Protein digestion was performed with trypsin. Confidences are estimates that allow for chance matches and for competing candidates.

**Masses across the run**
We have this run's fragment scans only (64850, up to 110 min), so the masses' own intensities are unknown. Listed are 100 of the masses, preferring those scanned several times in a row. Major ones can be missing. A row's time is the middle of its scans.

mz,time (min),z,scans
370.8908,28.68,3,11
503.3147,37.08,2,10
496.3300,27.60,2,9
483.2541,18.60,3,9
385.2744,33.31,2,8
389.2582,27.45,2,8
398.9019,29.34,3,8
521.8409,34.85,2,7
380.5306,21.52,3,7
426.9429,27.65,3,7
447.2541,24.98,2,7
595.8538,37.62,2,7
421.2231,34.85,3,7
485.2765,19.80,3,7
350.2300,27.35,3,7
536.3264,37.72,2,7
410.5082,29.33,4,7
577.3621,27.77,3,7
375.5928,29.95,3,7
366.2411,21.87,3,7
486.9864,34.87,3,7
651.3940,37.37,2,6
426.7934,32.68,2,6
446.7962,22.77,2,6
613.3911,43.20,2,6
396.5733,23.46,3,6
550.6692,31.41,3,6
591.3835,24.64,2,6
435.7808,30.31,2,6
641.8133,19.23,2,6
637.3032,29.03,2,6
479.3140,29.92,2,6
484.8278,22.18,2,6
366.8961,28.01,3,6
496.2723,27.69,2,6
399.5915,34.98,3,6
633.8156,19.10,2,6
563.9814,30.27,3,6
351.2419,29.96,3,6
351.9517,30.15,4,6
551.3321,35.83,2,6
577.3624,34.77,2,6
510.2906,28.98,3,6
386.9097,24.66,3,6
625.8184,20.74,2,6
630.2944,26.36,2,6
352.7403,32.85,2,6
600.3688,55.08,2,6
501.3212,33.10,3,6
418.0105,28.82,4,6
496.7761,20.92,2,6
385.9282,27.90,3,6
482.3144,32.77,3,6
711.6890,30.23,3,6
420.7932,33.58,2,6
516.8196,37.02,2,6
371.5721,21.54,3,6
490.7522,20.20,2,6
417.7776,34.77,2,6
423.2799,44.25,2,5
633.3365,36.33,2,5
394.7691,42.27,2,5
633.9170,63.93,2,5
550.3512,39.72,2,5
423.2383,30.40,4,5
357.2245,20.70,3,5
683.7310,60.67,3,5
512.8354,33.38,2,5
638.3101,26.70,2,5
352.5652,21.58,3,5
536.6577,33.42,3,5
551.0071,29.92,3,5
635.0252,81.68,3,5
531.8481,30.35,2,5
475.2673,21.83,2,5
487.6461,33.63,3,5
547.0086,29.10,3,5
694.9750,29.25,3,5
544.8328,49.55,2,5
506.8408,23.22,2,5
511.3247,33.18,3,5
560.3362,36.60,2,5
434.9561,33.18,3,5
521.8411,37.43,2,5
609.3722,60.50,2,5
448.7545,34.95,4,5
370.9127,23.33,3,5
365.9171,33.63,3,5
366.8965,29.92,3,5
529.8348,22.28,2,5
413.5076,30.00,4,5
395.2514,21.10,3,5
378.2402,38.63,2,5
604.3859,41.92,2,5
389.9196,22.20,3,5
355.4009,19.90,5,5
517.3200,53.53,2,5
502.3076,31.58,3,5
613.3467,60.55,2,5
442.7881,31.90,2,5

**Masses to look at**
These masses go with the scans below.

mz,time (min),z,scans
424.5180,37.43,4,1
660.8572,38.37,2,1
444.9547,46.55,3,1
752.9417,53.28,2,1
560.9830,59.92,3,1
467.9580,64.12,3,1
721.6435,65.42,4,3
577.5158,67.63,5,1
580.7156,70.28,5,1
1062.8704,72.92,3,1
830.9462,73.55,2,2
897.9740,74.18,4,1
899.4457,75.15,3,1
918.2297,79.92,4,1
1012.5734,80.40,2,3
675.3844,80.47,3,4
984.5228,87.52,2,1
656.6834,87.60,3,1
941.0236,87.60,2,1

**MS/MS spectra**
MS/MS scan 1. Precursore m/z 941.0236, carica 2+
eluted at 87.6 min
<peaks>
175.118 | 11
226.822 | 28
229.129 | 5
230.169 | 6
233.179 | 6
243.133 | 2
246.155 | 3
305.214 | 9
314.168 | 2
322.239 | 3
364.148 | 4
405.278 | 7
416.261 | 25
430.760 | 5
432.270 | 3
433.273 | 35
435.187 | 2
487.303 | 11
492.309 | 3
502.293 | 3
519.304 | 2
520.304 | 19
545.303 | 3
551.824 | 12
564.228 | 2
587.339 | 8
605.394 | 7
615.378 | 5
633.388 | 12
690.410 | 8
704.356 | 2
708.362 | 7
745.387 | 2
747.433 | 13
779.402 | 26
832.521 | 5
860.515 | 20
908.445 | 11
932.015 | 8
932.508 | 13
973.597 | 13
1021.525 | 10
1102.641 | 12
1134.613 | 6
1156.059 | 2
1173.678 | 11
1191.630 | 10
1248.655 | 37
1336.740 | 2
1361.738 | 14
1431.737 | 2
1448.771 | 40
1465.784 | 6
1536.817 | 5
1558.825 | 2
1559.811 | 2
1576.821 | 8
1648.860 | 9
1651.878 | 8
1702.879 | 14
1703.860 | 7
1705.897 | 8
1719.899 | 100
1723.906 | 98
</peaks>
Proposed sequence: (tmtpro)-QSLGGLIEAYEAVAR
Assignment confidence: 99%
Explained peaks: 175.12 y1; 229.13 y2-NH3; 243.13 internal-IE; 246.16 y2; 305.21 intact tag; 314.17 internal-IEA; 364.15 internal-EAY; 405.28 a1; 416.26 y4; 433.27 b1; 435.19 internal-AYEA; 492.31 a2; 502.29 b2-H2O; 520.30 b2; 545.30 y5; 605.39 a3; 615.38 b3-H2O; 633.39 b3; 690.41 b4; 708.36 y6; 747.43 b5; 779.40 y7; 832.52 a6; 860.52 b6; 908.45 y8; 932.02 parent-H2O^2; 932.51 parent-NH3^2; 973.60 b7; 1021.53 y9; 1102.64 b8; 1134.61 y10; 1173.68 b9; 1191.63 y11; 1248.66 y12; 1336.74 b10; 1361.74 y13; 1431.74 y14-NH3; 1448.77 y14; 1465.78 b11; 1536.82 b12

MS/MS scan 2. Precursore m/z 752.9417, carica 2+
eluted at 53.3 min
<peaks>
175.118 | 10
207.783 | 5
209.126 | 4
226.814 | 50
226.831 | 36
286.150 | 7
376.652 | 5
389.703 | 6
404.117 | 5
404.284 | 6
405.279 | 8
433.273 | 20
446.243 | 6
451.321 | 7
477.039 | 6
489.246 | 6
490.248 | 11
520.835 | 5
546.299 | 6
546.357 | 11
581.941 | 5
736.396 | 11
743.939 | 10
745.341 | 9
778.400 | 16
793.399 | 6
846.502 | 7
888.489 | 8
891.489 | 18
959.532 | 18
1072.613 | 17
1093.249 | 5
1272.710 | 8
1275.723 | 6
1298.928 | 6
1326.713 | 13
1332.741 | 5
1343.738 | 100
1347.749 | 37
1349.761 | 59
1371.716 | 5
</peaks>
Proposed sequence: (tmtpro)-QLATQLSGVQR
Assignment confidence: 99%
Explained peaks: 175.12 y1; 286.15 y2-NH3; 405.28 a1; 433.27 b1; 546.30 y5; 546.36 b2; 743.94 parent-H2O^2; 846.50 b5; 888.49 y8; 959.53 y9; 1072.61 y10

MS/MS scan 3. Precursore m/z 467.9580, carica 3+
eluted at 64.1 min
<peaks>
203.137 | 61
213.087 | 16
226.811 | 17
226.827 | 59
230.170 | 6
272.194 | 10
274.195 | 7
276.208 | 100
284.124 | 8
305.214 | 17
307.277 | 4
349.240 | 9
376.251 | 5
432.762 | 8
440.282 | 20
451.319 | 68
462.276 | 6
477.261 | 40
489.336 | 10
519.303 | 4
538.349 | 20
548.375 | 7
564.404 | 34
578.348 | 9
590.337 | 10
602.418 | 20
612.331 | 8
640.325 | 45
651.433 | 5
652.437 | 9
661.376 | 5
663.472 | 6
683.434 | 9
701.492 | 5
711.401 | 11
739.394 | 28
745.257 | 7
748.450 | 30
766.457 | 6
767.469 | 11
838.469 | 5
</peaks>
Proposed sequence: (tmtpro)-GDYVVLK(tmtpro)
Assignment confidence: 95%
Explained peaks: 274.20 y2-NH3^2; 305.21 intact tag; 451.32 y1; 477.26 b2; 564.40 y2; 612.33 a3; 640.33 b3; 663.47 y3; 711.40 a4; 739.39 b4; 838.47 b5

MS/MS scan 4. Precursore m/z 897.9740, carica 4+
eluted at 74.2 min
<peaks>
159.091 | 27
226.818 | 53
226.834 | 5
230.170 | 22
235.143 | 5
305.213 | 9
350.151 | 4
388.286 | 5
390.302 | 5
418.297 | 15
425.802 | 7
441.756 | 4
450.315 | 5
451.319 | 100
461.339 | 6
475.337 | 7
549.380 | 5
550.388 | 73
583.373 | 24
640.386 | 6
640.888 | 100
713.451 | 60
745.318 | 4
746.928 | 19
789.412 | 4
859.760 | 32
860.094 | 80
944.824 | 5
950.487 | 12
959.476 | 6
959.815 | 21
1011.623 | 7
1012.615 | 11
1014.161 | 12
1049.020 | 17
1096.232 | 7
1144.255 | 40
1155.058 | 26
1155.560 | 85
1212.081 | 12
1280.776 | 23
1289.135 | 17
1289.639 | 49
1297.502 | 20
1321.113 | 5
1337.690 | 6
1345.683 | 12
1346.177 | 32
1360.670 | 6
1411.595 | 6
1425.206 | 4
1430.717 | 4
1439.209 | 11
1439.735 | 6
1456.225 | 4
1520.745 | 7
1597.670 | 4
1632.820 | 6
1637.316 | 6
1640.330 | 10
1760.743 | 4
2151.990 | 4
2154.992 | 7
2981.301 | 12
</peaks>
Proposed sequence: (tmtpro)-IK(tmtpro)VTDDPDYNRGGYGSDDLWYVK(tmtpro)
Assignment confidence: 99%
Explained peaks: 159.09 W immonium; 305.21 intact tag; 350.15 internal-WY; 390.30 a1; 418.30 b1; 425.80 b2^2; 441.76 y4-NH3^2; 451.32 y1; 475.34 b3^2; 550.39 y2; 583.37 b5^2; 640.89 b6^2; 713.45 y3; 746.93 b8^2; 859.76 b18^3; 860.09 b18^3+i; 959.48 b20^3; 1012.62 y5; 1049.02 y15^2; 1155.06 y17^2; 1280.78 b6; 1289.14 b18^2; 1289.64 b18^2+i; 1345.68 b19^2; 1346.18 b19^2+i

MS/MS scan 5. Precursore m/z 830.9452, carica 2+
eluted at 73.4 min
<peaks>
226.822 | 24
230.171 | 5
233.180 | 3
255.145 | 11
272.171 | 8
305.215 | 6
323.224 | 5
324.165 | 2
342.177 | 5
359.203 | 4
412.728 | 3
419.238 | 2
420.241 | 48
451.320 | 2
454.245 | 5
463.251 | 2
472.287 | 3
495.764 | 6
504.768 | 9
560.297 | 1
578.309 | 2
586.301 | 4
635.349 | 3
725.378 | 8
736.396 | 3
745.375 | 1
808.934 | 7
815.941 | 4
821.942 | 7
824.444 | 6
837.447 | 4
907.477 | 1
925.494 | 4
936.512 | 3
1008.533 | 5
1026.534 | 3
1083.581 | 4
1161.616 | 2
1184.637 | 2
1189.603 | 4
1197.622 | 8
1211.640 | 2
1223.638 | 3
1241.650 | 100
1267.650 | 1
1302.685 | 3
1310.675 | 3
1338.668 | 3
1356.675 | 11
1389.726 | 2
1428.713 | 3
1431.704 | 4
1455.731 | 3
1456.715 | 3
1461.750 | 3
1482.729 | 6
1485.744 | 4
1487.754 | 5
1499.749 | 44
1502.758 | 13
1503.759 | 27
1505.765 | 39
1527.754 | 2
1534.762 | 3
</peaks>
Proposed sequence: (tmtpro)-N(deam)GTFVTTYLSPR
Assignment confidence: 99%
Explained peaks: 255.15 y2-NH3; 272.17 y2; 305.22 intact tag; 342.18 y3-NH3; 359.20 y3; 420.24 b1; 472.29 y4; 560.30 b3-H2O; 578.31 b3; 635.35 y5; 725.38 b4; 736.40 y6; 821.94 parent-H2O^2; 824.44 b5; 837.45 y7; 907.48 b6-H2O; 925.49 b6; 936.51 y8; 1008.53 b7-H2O; 1026.53 b7; 1083.58 y9; 1161.62 a8; 1184.64 y10; 1189.60 b8; 1223.64 y11-H2O; 1241.65 y11; 1302.69 b9; 1389.73 b10

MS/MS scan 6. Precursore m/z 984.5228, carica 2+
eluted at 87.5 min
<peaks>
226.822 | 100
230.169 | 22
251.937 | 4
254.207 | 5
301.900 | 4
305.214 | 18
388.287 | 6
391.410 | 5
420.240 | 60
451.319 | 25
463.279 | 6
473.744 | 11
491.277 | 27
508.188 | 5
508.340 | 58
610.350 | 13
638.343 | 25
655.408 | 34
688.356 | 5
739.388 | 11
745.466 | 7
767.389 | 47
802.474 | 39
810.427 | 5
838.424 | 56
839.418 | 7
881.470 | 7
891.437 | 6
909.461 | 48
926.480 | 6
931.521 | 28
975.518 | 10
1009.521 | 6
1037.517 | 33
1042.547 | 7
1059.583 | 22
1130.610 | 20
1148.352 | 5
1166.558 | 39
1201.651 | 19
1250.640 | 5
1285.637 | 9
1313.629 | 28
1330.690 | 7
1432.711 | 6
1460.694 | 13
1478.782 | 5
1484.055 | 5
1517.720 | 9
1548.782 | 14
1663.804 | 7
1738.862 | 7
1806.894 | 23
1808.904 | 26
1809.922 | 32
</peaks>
Proposed sequence: (tmtpro)-DAFEAAQEFFGK(tmtpro)
Assignment confidence: 99%
Explained peaks: 305.21 intact tag; 420.24 b1; 451.32 y1; 463.28 a2; 491.28 b2; 508.34 y2; 610.35 a3; 638.34 b3; 655.41 y3; 739.39 y10^2; 767.39 b4; 802.47 y4; 810.43 a5; 838.42 b5; 881.47 a6; 909.46 b6; 931.52 y5; 975.52 parent-H2O^2; 1009.52 a7; 1037.52 b7; 1042.55 y6-NH3; 1059.58 y6; 1130.61 y7; 1166.56 b8; 1201.65 y8; 1285.64 a9; 1313.63 b9; 1330.69 y9; 1432.71 a10; 1460.69 b10; 1517.72 b11; 1548.78 y11

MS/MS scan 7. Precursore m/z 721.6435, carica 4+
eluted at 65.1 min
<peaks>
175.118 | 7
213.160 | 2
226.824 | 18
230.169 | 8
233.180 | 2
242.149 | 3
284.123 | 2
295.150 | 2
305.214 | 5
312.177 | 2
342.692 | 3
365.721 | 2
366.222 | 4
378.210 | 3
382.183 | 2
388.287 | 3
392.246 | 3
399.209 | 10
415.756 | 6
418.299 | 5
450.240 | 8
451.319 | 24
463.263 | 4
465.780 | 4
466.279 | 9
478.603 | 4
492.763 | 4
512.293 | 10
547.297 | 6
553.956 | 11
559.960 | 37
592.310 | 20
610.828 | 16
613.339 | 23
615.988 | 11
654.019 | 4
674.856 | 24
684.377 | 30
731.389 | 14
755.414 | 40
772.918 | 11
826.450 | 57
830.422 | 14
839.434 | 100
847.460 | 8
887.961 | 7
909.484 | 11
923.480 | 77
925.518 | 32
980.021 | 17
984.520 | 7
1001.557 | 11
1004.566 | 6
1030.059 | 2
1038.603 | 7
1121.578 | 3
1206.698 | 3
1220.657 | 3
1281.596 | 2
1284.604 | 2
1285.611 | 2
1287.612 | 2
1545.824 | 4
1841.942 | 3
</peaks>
Proposed sequence: (tmtpro)-YELHHHVQITDPAIVAAATLSHR
Assignment confidence: 99%
Explained peaks: 175.12 y1; 213.16 internal-IV; 242.15 internal-QI; 284.12 internal-DPA; 295.15 y2-NH3; 305.21 intact tag; 312.18 y2; 342.69 y6^2; 378.21 y7^2; 382.18 y3-NH3; 399.21 y3; 450.24 b8^3; 463.26 y9^2; 492.76 b5^2; 512.29 y4; 559.96 b11^3; 592.31 b12^3; 610.83 b7^2; 613.34 y5; 615.99 b13^3; 674.86 b8^2; 684.38 y6; 755.41 y7; 772.92 b10-H2O^2; 826.45 y8; 830.42 b11-H2O^2; 839.43 b11^2; 847.46 b4; 887.96 b12^2; 923.48 b13^2; 925.52 y9; 980.02 b14^2; 984.52 b5; 1038.60 y10; 1121.58 b6; 1206.70 y12; 1220.66 b7

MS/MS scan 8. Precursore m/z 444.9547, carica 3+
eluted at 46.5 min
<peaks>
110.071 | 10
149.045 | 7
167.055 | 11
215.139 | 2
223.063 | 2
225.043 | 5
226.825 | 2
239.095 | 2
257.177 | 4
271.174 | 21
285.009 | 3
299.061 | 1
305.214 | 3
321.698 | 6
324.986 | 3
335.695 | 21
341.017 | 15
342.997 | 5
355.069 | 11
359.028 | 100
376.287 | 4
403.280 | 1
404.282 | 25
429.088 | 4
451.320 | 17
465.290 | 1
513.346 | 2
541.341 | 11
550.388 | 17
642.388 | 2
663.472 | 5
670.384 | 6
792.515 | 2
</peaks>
Proposed sequence: (tmtpro)-VPVPNAK(tmtpro)
Assignment confidence: 25%
Explained peaks: 305.21 intact tag; 376.29 a1; 404.28 b1; 451.32 y1; 465.29 y6^2

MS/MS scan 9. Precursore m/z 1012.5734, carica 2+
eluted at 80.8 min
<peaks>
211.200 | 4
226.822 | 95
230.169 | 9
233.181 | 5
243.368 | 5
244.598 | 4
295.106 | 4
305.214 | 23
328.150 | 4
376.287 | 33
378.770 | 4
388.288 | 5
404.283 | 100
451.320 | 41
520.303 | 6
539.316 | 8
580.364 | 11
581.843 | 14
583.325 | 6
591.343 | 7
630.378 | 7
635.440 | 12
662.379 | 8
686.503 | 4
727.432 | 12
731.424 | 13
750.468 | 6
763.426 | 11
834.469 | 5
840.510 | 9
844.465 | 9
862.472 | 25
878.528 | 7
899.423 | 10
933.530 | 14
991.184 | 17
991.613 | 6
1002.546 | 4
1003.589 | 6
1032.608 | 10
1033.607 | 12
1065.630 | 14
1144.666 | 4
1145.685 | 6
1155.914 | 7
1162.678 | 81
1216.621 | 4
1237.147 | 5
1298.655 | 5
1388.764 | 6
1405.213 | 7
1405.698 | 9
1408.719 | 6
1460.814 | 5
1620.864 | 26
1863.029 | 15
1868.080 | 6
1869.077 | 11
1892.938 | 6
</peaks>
Proposed sequence: (tmtpro)-VPETMPPQLFEK(tmtpro)
Assignment confidence: 99%
Explained peaks: 305.21 intact tag; 328.15 internal-PET; 376.29 a1; 404.28 b1; 451.32 y1; 580.36 y2; 581.84 y7^2; 583.33 internal-PPQLF; 630.38 b3; 727.43 y3; 731.42 b4; 834.47 a5; 840.51 y4; 844.47 b5-H2O; 862.47 b5; 1065.63 y6; 1144.67 y7-H2O; 1162.68 y7; 1620.86 y11
Looks chimeric with: (tmtpro)-TNAATVAVIQDALK(tmtpro)/2 at m/z 1012.11, with 520.30 b2; 591.34 b3; 635.44 y3; 662.38 b4; 750.47 y4; 763.43 b5; 878.53 y5; 933.53 b7; 991.61 y6; 1032.61 b8; 1145.69 b9; 1388.76 b11

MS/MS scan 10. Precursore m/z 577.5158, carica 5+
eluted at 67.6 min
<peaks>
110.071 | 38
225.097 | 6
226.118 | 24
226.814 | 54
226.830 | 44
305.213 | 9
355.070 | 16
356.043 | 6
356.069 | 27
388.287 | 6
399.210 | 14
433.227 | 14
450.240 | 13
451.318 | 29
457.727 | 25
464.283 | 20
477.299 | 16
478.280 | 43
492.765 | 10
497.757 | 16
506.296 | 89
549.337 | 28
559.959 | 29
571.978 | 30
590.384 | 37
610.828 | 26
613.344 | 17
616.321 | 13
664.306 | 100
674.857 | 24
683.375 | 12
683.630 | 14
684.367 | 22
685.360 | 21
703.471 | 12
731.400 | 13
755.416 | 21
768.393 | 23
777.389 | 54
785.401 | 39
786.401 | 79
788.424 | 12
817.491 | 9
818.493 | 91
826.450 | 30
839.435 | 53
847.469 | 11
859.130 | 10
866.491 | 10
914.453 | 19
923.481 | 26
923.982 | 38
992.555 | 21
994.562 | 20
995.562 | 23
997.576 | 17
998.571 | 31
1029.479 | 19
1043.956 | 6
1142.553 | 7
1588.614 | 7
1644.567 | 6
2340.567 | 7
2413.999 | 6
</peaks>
Same neutral mass as scan 7, at another charge, but 3 min later. Shared peaks include scan 7's b8^3, b11^2, b11^3, b13^2, y3, y5, y7 and y8.
Proposed sequence: (tmtpro)-YELHHHVQITDPAIVAAATLSHR
Assignment confidence: 99%
Explained peaks: 110.07 H immonium; 305.21 intact tag; 399.21 y3; 450.24 b8^3; 478.28 internal-HVQI; 492.77 b5^2; 559.96 b11^3; 610.83 b7^2; 613.34 y5; 674.86 b8^2; 731.40 b9^2; 755.42 y7; 826.45 y8; 839.44 b11^2; 847.47 b4; 923.48 b13^2; 923.98 b13^2+i

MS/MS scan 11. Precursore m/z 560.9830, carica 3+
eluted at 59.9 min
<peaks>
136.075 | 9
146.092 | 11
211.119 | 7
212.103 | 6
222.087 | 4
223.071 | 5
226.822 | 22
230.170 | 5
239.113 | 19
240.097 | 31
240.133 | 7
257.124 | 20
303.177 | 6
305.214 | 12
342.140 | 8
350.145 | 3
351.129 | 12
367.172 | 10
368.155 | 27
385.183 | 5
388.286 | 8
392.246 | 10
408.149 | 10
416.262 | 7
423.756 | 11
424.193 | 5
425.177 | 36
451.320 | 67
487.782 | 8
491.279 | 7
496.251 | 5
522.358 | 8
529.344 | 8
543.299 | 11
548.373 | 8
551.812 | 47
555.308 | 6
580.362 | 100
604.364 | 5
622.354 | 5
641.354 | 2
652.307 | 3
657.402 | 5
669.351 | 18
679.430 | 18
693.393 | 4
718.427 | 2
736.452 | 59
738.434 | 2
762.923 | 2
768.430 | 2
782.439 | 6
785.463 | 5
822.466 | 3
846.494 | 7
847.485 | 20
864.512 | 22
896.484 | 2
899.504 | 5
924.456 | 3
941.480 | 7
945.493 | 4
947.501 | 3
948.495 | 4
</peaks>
Proposed sequence: (tmtpro)-SYNLNQQLLQR
Assignment confidence: 90%
Explained peaks: 136.08 Y immonium; 303.18 y2; 305.21 intact tag; 392.25 b1; 416.26 y3; 529.34 y4; 555.31 b2; 641.35 a3; 657.40 y5; 669.35 b3; 768.43 y6-NH3; 782.44 b4; 785.46 y6; 896.48 b5; 899.50 y7

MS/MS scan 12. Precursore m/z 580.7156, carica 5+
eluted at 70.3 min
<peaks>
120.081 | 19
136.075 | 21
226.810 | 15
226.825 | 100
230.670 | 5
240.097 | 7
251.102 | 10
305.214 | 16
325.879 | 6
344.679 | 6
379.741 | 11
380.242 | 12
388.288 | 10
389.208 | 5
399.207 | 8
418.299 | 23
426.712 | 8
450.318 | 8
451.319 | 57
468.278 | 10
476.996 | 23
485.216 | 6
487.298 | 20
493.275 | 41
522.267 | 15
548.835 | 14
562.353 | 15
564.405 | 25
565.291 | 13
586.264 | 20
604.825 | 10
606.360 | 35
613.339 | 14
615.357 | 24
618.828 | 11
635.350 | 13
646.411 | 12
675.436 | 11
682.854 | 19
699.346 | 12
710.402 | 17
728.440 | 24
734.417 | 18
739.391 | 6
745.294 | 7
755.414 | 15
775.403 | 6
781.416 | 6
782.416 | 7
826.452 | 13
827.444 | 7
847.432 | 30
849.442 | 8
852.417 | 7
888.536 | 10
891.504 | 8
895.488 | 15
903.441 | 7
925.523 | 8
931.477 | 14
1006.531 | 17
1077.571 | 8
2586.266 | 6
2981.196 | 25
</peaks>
Proposed sequence: (tmtpro)-YELH(ox)HHVQITDPAIVAAATLSHR
Assignment confidence: 25%
Runners-up: (tmtpro)-YELHH(ox)HVQITDPAIVAAATLSHR [25%]; (tmtpro)-YELHHH(ox)VQITDPAIVAAATLSHR [25%]
Explained peaks (best match): 136.08 Y immonium; 305.21 intact tag; 399.21 y3; 468.28 b1; 565.29 b11^3; 613.34 y5; 618.83 b7^2; 682.85 b8^2; 710.40 b3; 739.39 b9^2; 755.41 y7; 781.42 b10-NH3^2; 826.45 y8; 847.43 b11^2; 925.52 y9; 931.48 b13^2

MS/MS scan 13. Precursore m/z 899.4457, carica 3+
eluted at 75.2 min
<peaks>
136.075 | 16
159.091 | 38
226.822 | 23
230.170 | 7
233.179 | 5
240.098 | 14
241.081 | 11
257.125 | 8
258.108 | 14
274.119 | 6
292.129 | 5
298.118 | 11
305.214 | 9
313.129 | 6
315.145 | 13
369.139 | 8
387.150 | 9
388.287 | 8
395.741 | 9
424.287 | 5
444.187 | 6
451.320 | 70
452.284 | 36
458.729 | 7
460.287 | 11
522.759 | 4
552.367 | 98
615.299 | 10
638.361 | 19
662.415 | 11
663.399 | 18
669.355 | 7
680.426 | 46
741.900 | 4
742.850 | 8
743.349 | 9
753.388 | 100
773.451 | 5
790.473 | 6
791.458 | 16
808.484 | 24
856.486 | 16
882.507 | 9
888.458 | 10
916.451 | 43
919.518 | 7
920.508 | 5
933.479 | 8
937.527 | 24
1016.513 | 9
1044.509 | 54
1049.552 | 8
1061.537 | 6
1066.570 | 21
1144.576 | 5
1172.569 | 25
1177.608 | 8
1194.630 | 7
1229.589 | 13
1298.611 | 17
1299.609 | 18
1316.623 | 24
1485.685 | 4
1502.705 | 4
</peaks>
Proposed sequence: (tmtpro)-FWDYQQGSWQEEQQTK(tmtpro)
Assignment confidence: 99%
Explained peaks: 136.08 Y immonium; 159.09 W immonium; 240.10 internal-QE-H2O; 257.13 internal-QQ; 258.11 internal-QE; 274.12 internal-SW; 292.13 internal-YQ; 305.21 intact tag; 315.15 internal-WQ; 369.14 internal-QEE-H2O; 387.15 internal-QEE; 395.74 y4-H2O^2; 424.29 a1; 444.19 internal-WQE; 451.32 y1; 452.28 b1; 552.37 y2; 638.36 b2; 662.42 y3-H2O; 663.40 y3-NH3; 680.43 y3; 753.39 b3; 790.47 y4-H2O; 791.46 y4-NH3; 808.48 y4; 888.46 a4; 916.45 b4; 919.52 y5-H2O; 920.51 y5-NH3; 937.53 y5; 1016.51 a5; 1044.51 b5; 1049.55 y6-NH3; 1066.57 y6; 1144.58 a6; 1172.57 b6; 1177.61 y7-NH3; 1194.63 y7; 1229.59 b7; 1298.61 b8-H2O; 1299.61 b8-H2O+i; 1316.62 b8; 1485.69 b9-NH3; 1502.71 b9

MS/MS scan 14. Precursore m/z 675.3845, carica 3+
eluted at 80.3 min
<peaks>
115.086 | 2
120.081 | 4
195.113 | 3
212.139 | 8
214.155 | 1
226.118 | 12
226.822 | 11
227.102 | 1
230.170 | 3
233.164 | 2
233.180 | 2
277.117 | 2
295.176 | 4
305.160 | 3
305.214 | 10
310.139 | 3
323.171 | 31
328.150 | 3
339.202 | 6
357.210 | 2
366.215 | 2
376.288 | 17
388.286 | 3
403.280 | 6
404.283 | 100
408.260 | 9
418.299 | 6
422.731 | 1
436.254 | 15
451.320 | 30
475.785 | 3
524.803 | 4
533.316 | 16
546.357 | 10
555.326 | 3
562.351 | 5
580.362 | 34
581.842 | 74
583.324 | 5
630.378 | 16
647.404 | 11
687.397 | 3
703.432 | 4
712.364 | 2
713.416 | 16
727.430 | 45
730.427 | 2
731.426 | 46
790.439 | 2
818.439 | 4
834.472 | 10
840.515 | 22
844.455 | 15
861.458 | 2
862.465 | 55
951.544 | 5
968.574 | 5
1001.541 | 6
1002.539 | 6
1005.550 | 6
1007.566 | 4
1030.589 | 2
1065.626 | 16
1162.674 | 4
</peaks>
The same neutral mass as scan 9, in a different charge state and at about the same time. Shared peaks include scan 9's b5, y1, y2, y3, y4, y6, y7 and y7^2.
Proposed sequence: (tmtpro)-VPETMPPQLFEK(tmtpro)
Assignment confidence: 99%
Explained peaks: 120.08 F immonium; 195.11 internal-PP; 226.12 internal-PQ; 227.10 internal-PE; 277.12 internal-FE; 305.21 intact tag; 310.14 internal-PET-H2O; 323.17 internal-PPQ; 328.15 internal-PET; 339.20 internal-PQL; 376.29 a1; 404.28 b1; 436.25 internal-PPQL; 451.32 y1; 475.79 y5-H2O^2; 524.80 y6-NH3^2; 533.32 y6^2; 562.35 y2-H2O; 580.36 y2; 581.84 y7^2; 583.32 internal-PPQLF; 630.38 b3; 703.43 a4; 712.36 internal-PPQLFE; 713.42 b4-H2O; 727.43 y3; 731.43 b4; 834.47 a5; 840.52 y4; 844.46 b5-H2O; 862.47 b5; 951.54 y5-NH3; 968.57 y5; 1065.63 y6; 1162.67 y7

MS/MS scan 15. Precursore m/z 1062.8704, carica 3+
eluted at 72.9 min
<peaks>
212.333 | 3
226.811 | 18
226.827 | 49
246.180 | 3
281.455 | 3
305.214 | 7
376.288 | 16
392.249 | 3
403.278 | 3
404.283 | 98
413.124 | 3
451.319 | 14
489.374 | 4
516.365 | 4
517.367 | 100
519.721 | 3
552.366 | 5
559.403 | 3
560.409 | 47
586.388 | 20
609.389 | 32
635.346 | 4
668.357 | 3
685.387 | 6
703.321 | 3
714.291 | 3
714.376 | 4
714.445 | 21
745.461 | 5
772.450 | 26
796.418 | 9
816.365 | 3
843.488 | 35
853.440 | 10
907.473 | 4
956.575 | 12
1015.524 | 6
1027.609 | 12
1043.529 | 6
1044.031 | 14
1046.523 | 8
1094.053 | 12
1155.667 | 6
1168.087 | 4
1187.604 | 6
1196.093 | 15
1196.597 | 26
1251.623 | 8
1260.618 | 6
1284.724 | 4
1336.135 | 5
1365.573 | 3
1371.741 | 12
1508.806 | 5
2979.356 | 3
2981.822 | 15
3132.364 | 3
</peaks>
Proposed sequence: (tmtpro)-VIC(triox)QGFTGSQGTFHSEQAIAYGTK(tmtpro)
Assignment confidence: 90%
Explained peaks: 305.21 intact tag; 376.29 a1; 404.28 b1; 451.32 y1; 489.37 a2; 517.37 b2; 552.37 y2; 609.39 y3; 668.36 b3; 772.45 y4; 796.42 b4; 843.49 y5; 853.44 b5; 907.47 y14^2; 956.58 y6; 1027.61 y7; 1043.53 y17^2; 1044.03 y17^2+i; 1094.05 y18^2; 1155.67 y8; 1196.09 y20^2; 1196.60 y20^2+i; 1251.62 y21-NH3^2; 1371.74 y10; 1508.81 y11

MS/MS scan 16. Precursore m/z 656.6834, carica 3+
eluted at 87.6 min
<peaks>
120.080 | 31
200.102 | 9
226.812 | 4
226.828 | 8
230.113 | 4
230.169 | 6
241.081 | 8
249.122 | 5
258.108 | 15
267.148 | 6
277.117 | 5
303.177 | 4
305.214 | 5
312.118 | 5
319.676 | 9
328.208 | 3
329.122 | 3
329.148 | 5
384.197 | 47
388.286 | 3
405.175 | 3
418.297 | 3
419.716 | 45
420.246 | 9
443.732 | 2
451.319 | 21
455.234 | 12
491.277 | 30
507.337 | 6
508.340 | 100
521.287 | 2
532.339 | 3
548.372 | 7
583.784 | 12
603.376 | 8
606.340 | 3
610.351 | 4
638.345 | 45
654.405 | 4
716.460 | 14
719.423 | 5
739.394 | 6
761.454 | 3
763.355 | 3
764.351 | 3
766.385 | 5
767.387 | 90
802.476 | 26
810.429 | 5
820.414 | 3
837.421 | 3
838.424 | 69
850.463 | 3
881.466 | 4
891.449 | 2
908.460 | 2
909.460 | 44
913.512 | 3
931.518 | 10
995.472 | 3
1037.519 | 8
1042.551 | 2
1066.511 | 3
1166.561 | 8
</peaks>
The same neutral mass as scan 6, at another charge and at about the same time. Shared peaks include that scan's b5, b6, b7, b8, y1, y2, y4 and y5.
Proposed sequence: (tmtpro)-DAFEAAQEFFGK(tmtpro)
Assignment confidence: 99%
Explained peaks: 120.08 F immonium; 200.10 internal-AQ; 230.11 internal-QE-CO; 249.12 internal-FE-CO; 258.11 internal-QE; 277.12 internal-FE; 305.21 intact tag; 328.21 y3^2; 405.18 internal-QEF; 451.32 y1; 491.28 b2; 508.34 y2; 521.29 y6-H2O^2; 610.35 a3; 638.35 b3; 739.39 a4; 766.39 y11-NH3^2; 767.39 b4; 802.48 y4; 810.43 a5; 820.41 b5-H2O; 838.42 b5; 881.47 a6; 891.45 b6-H2O; 909.46 b6; 913.51 y5-H2O; 931.52 y5; 1037.52 b7; 1042.55 y6-NH3; 1166.56 b8

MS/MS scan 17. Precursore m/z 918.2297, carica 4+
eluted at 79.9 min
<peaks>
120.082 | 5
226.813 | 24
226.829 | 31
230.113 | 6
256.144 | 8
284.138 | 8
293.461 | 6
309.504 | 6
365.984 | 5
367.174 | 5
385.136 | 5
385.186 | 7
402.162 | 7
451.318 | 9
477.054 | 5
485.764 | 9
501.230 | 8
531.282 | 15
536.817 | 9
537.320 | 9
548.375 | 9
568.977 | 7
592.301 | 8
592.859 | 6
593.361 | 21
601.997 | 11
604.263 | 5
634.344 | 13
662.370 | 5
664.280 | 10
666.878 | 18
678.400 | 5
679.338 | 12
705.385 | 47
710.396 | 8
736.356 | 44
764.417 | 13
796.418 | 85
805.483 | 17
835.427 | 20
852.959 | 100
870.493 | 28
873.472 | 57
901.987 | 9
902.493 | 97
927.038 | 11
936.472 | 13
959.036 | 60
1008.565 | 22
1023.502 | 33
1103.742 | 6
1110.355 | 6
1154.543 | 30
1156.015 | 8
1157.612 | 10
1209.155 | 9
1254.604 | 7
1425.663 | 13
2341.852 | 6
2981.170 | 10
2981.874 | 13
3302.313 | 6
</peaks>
Proposed sequence: (tmtpro)-DK(tmtpro)GYLM(ox)SGDLVIVTQGDVMSTVGSTNTTR
Assignment confidence: 99%
Explained peaks: 230.11 internal-TQ; 402.16 internal-TQGD; 536.82 b4^2; 537.32 b4^2+i; 592.30 y5; 593.36 b5^2; 666.88 b6^2; 679.34 y6; 710.40 b7^2; 736.36 y7; 796.42 b9^2; 835.43 y8; 852.96 b10^2; 902.49 b11^2; 936.47 y9; 959.04 b12^2; 1008.57 b13^2; 1023.50 y10; 1154.54 y11; 1209.16 b17^2; 1425.66 y14

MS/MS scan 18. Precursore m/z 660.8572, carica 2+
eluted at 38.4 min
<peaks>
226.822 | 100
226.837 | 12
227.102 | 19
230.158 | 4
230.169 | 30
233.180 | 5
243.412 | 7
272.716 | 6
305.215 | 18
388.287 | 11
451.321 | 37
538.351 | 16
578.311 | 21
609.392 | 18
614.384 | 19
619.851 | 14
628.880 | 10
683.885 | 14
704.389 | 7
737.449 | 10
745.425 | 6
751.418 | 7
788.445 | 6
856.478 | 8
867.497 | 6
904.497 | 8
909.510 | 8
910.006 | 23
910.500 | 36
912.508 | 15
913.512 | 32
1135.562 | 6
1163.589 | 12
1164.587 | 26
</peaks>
Proposed sequence: none found

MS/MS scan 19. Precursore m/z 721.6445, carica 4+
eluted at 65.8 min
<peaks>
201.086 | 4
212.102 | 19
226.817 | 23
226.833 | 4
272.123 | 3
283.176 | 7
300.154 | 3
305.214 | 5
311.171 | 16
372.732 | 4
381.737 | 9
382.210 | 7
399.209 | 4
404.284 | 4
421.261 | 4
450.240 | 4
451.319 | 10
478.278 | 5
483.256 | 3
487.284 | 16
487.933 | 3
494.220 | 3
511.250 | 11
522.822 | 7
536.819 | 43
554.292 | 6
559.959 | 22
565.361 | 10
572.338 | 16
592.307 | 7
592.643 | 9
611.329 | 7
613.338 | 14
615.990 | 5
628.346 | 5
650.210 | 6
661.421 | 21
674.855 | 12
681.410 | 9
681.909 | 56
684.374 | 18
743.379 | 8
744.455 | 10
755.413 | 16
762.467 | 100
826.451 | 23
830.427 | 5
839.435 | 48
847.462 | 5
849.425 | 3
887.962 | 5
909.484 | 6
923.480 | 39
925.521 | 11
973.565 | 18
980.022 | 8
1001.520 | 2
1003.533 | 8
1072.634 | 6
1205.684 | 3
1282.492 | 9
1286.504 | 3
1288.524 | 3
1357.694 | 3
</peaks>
Same precursor as scan 7. Recurring here: that scan's b13^3, b14^2, y3, y5, y6, y7, y8 and y9.
Proposed sequence: (tmtpro)-YELHHHVQITDPAIVAAATLSHR
Assignment confidence: 99%
Explained peaks: 305.21 intact tag; 399.21 y3; 450.24 b8^3; 478.28 internal-HVQI; 487.93 b9^3; 511.25 internal-HHHV; 559.96 b11^3; 592.31 b12^3; 592.64 b12^3+i; 613.34 y5; 615.99 b13^3; 674.86 b8^2; 684.37 y6; 755.41 y7; 826.45 y8; 830.43 b11-H2O^2; 839.44 b11^2; 847.46 b4; 887.96 b12^2; 923.48 b13^2; 925.52 y9; 980.02 b14^2

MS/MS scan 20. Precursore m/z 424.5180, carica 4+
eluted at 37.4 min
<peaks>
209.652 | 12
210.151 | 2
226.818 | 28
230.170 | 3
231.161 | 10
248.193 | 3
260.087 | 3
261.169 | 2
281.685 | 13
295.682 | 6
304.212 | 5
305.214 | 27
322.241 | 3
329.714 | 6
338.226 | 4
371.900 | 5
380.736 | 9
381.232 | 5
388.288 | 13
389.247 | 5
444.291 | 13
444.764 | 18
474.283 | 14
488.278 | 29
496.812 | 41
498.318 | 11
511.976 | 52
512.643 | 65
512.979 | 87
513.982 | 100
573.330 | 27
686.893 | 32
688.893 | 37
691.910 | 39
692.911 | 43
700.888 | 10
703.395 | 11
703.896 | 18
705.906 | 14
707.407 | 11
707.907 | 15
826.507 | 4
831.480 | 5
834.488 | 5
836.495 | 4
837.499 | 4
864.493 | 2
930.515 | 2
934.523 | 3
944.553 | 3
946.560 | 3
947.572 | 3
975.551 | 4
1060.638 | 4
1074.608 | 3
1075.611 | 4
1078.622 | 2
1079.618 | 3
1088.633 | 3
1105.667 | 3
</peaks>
Proposed sequence: (tmtpro)-REIGQSIK(tmtpro)R
Assignment confidence: 99%
Explained peaks: 231.16 b1^2; 295.68 b2^2; 304.21 y2^2; 305.21 intact tag; 380.74 b4^2; 444.76 b5^2; 488.28 b6^2; 496.81 y6^2; 573.33 b2-NH3; 975.55 b6; 1060.64 a7; 1088.63 b7

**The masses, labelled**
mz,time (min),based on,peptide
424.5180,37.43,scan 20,(tmtpro)-REIGQSIK(tmtpro)R
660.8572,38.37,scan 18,unknown
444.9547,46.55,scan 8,(tmtpro)-VPVPNAK(tmtpro) (only a guess)
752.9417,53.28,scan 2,(tmtpro)-QLATQLSGVQR
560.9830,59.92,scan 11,(tmtpro)-SYNLNQQLLQR
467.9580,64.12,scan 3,(tmtpro)-GDYVVLK(tmtpro)
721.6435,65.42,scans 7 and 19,(tmtpro)-YELHHHVQITDPAIVAAATLSHR
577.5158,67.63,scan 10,(tmtpro)-YELHHHVQITDPAIVAAATLSHR
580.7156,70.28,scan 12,(tmtpro)-YELH(ox)HHVQITDPAIVAAATLSHR (only a guess)
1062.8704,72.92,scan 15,(tmtpro)-VIC(triox)QGFTGSQGTFHSEQAIAYGTK(tmtpro)
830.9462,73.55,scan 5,(tmtpro)-N(deam)GTFVTTYLSPR
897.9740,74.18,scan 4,(tmtpro)-IK(tmtpro)VTDDPDYNRGGYGSDDLWYVK(tmtpro)
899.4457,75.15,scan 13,(tmtpro)-FWDYQQGSWQEEQQTK(tmtpro)
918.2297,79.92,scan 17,(tmtpro)-DK(tmtpro)GYLM(ox)SGDLVIVTQGDVMSTVGSTNTTR
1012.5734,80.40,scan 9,(tmtpro)-VPETMPPQLFEK(tmtpro)
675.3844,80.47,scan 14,(tmtpro)-VPETMPPQLFEK(tmtpro)
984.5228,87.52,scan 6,(tmtpro)-DAFEAAQEFFGK(tmtpro)
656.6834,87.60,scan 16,(tmtpro)-DAFEAAQEFFGK(tmtpro)
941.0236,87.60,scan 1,(tmtpro)-QSLGGLIEAYEAVAR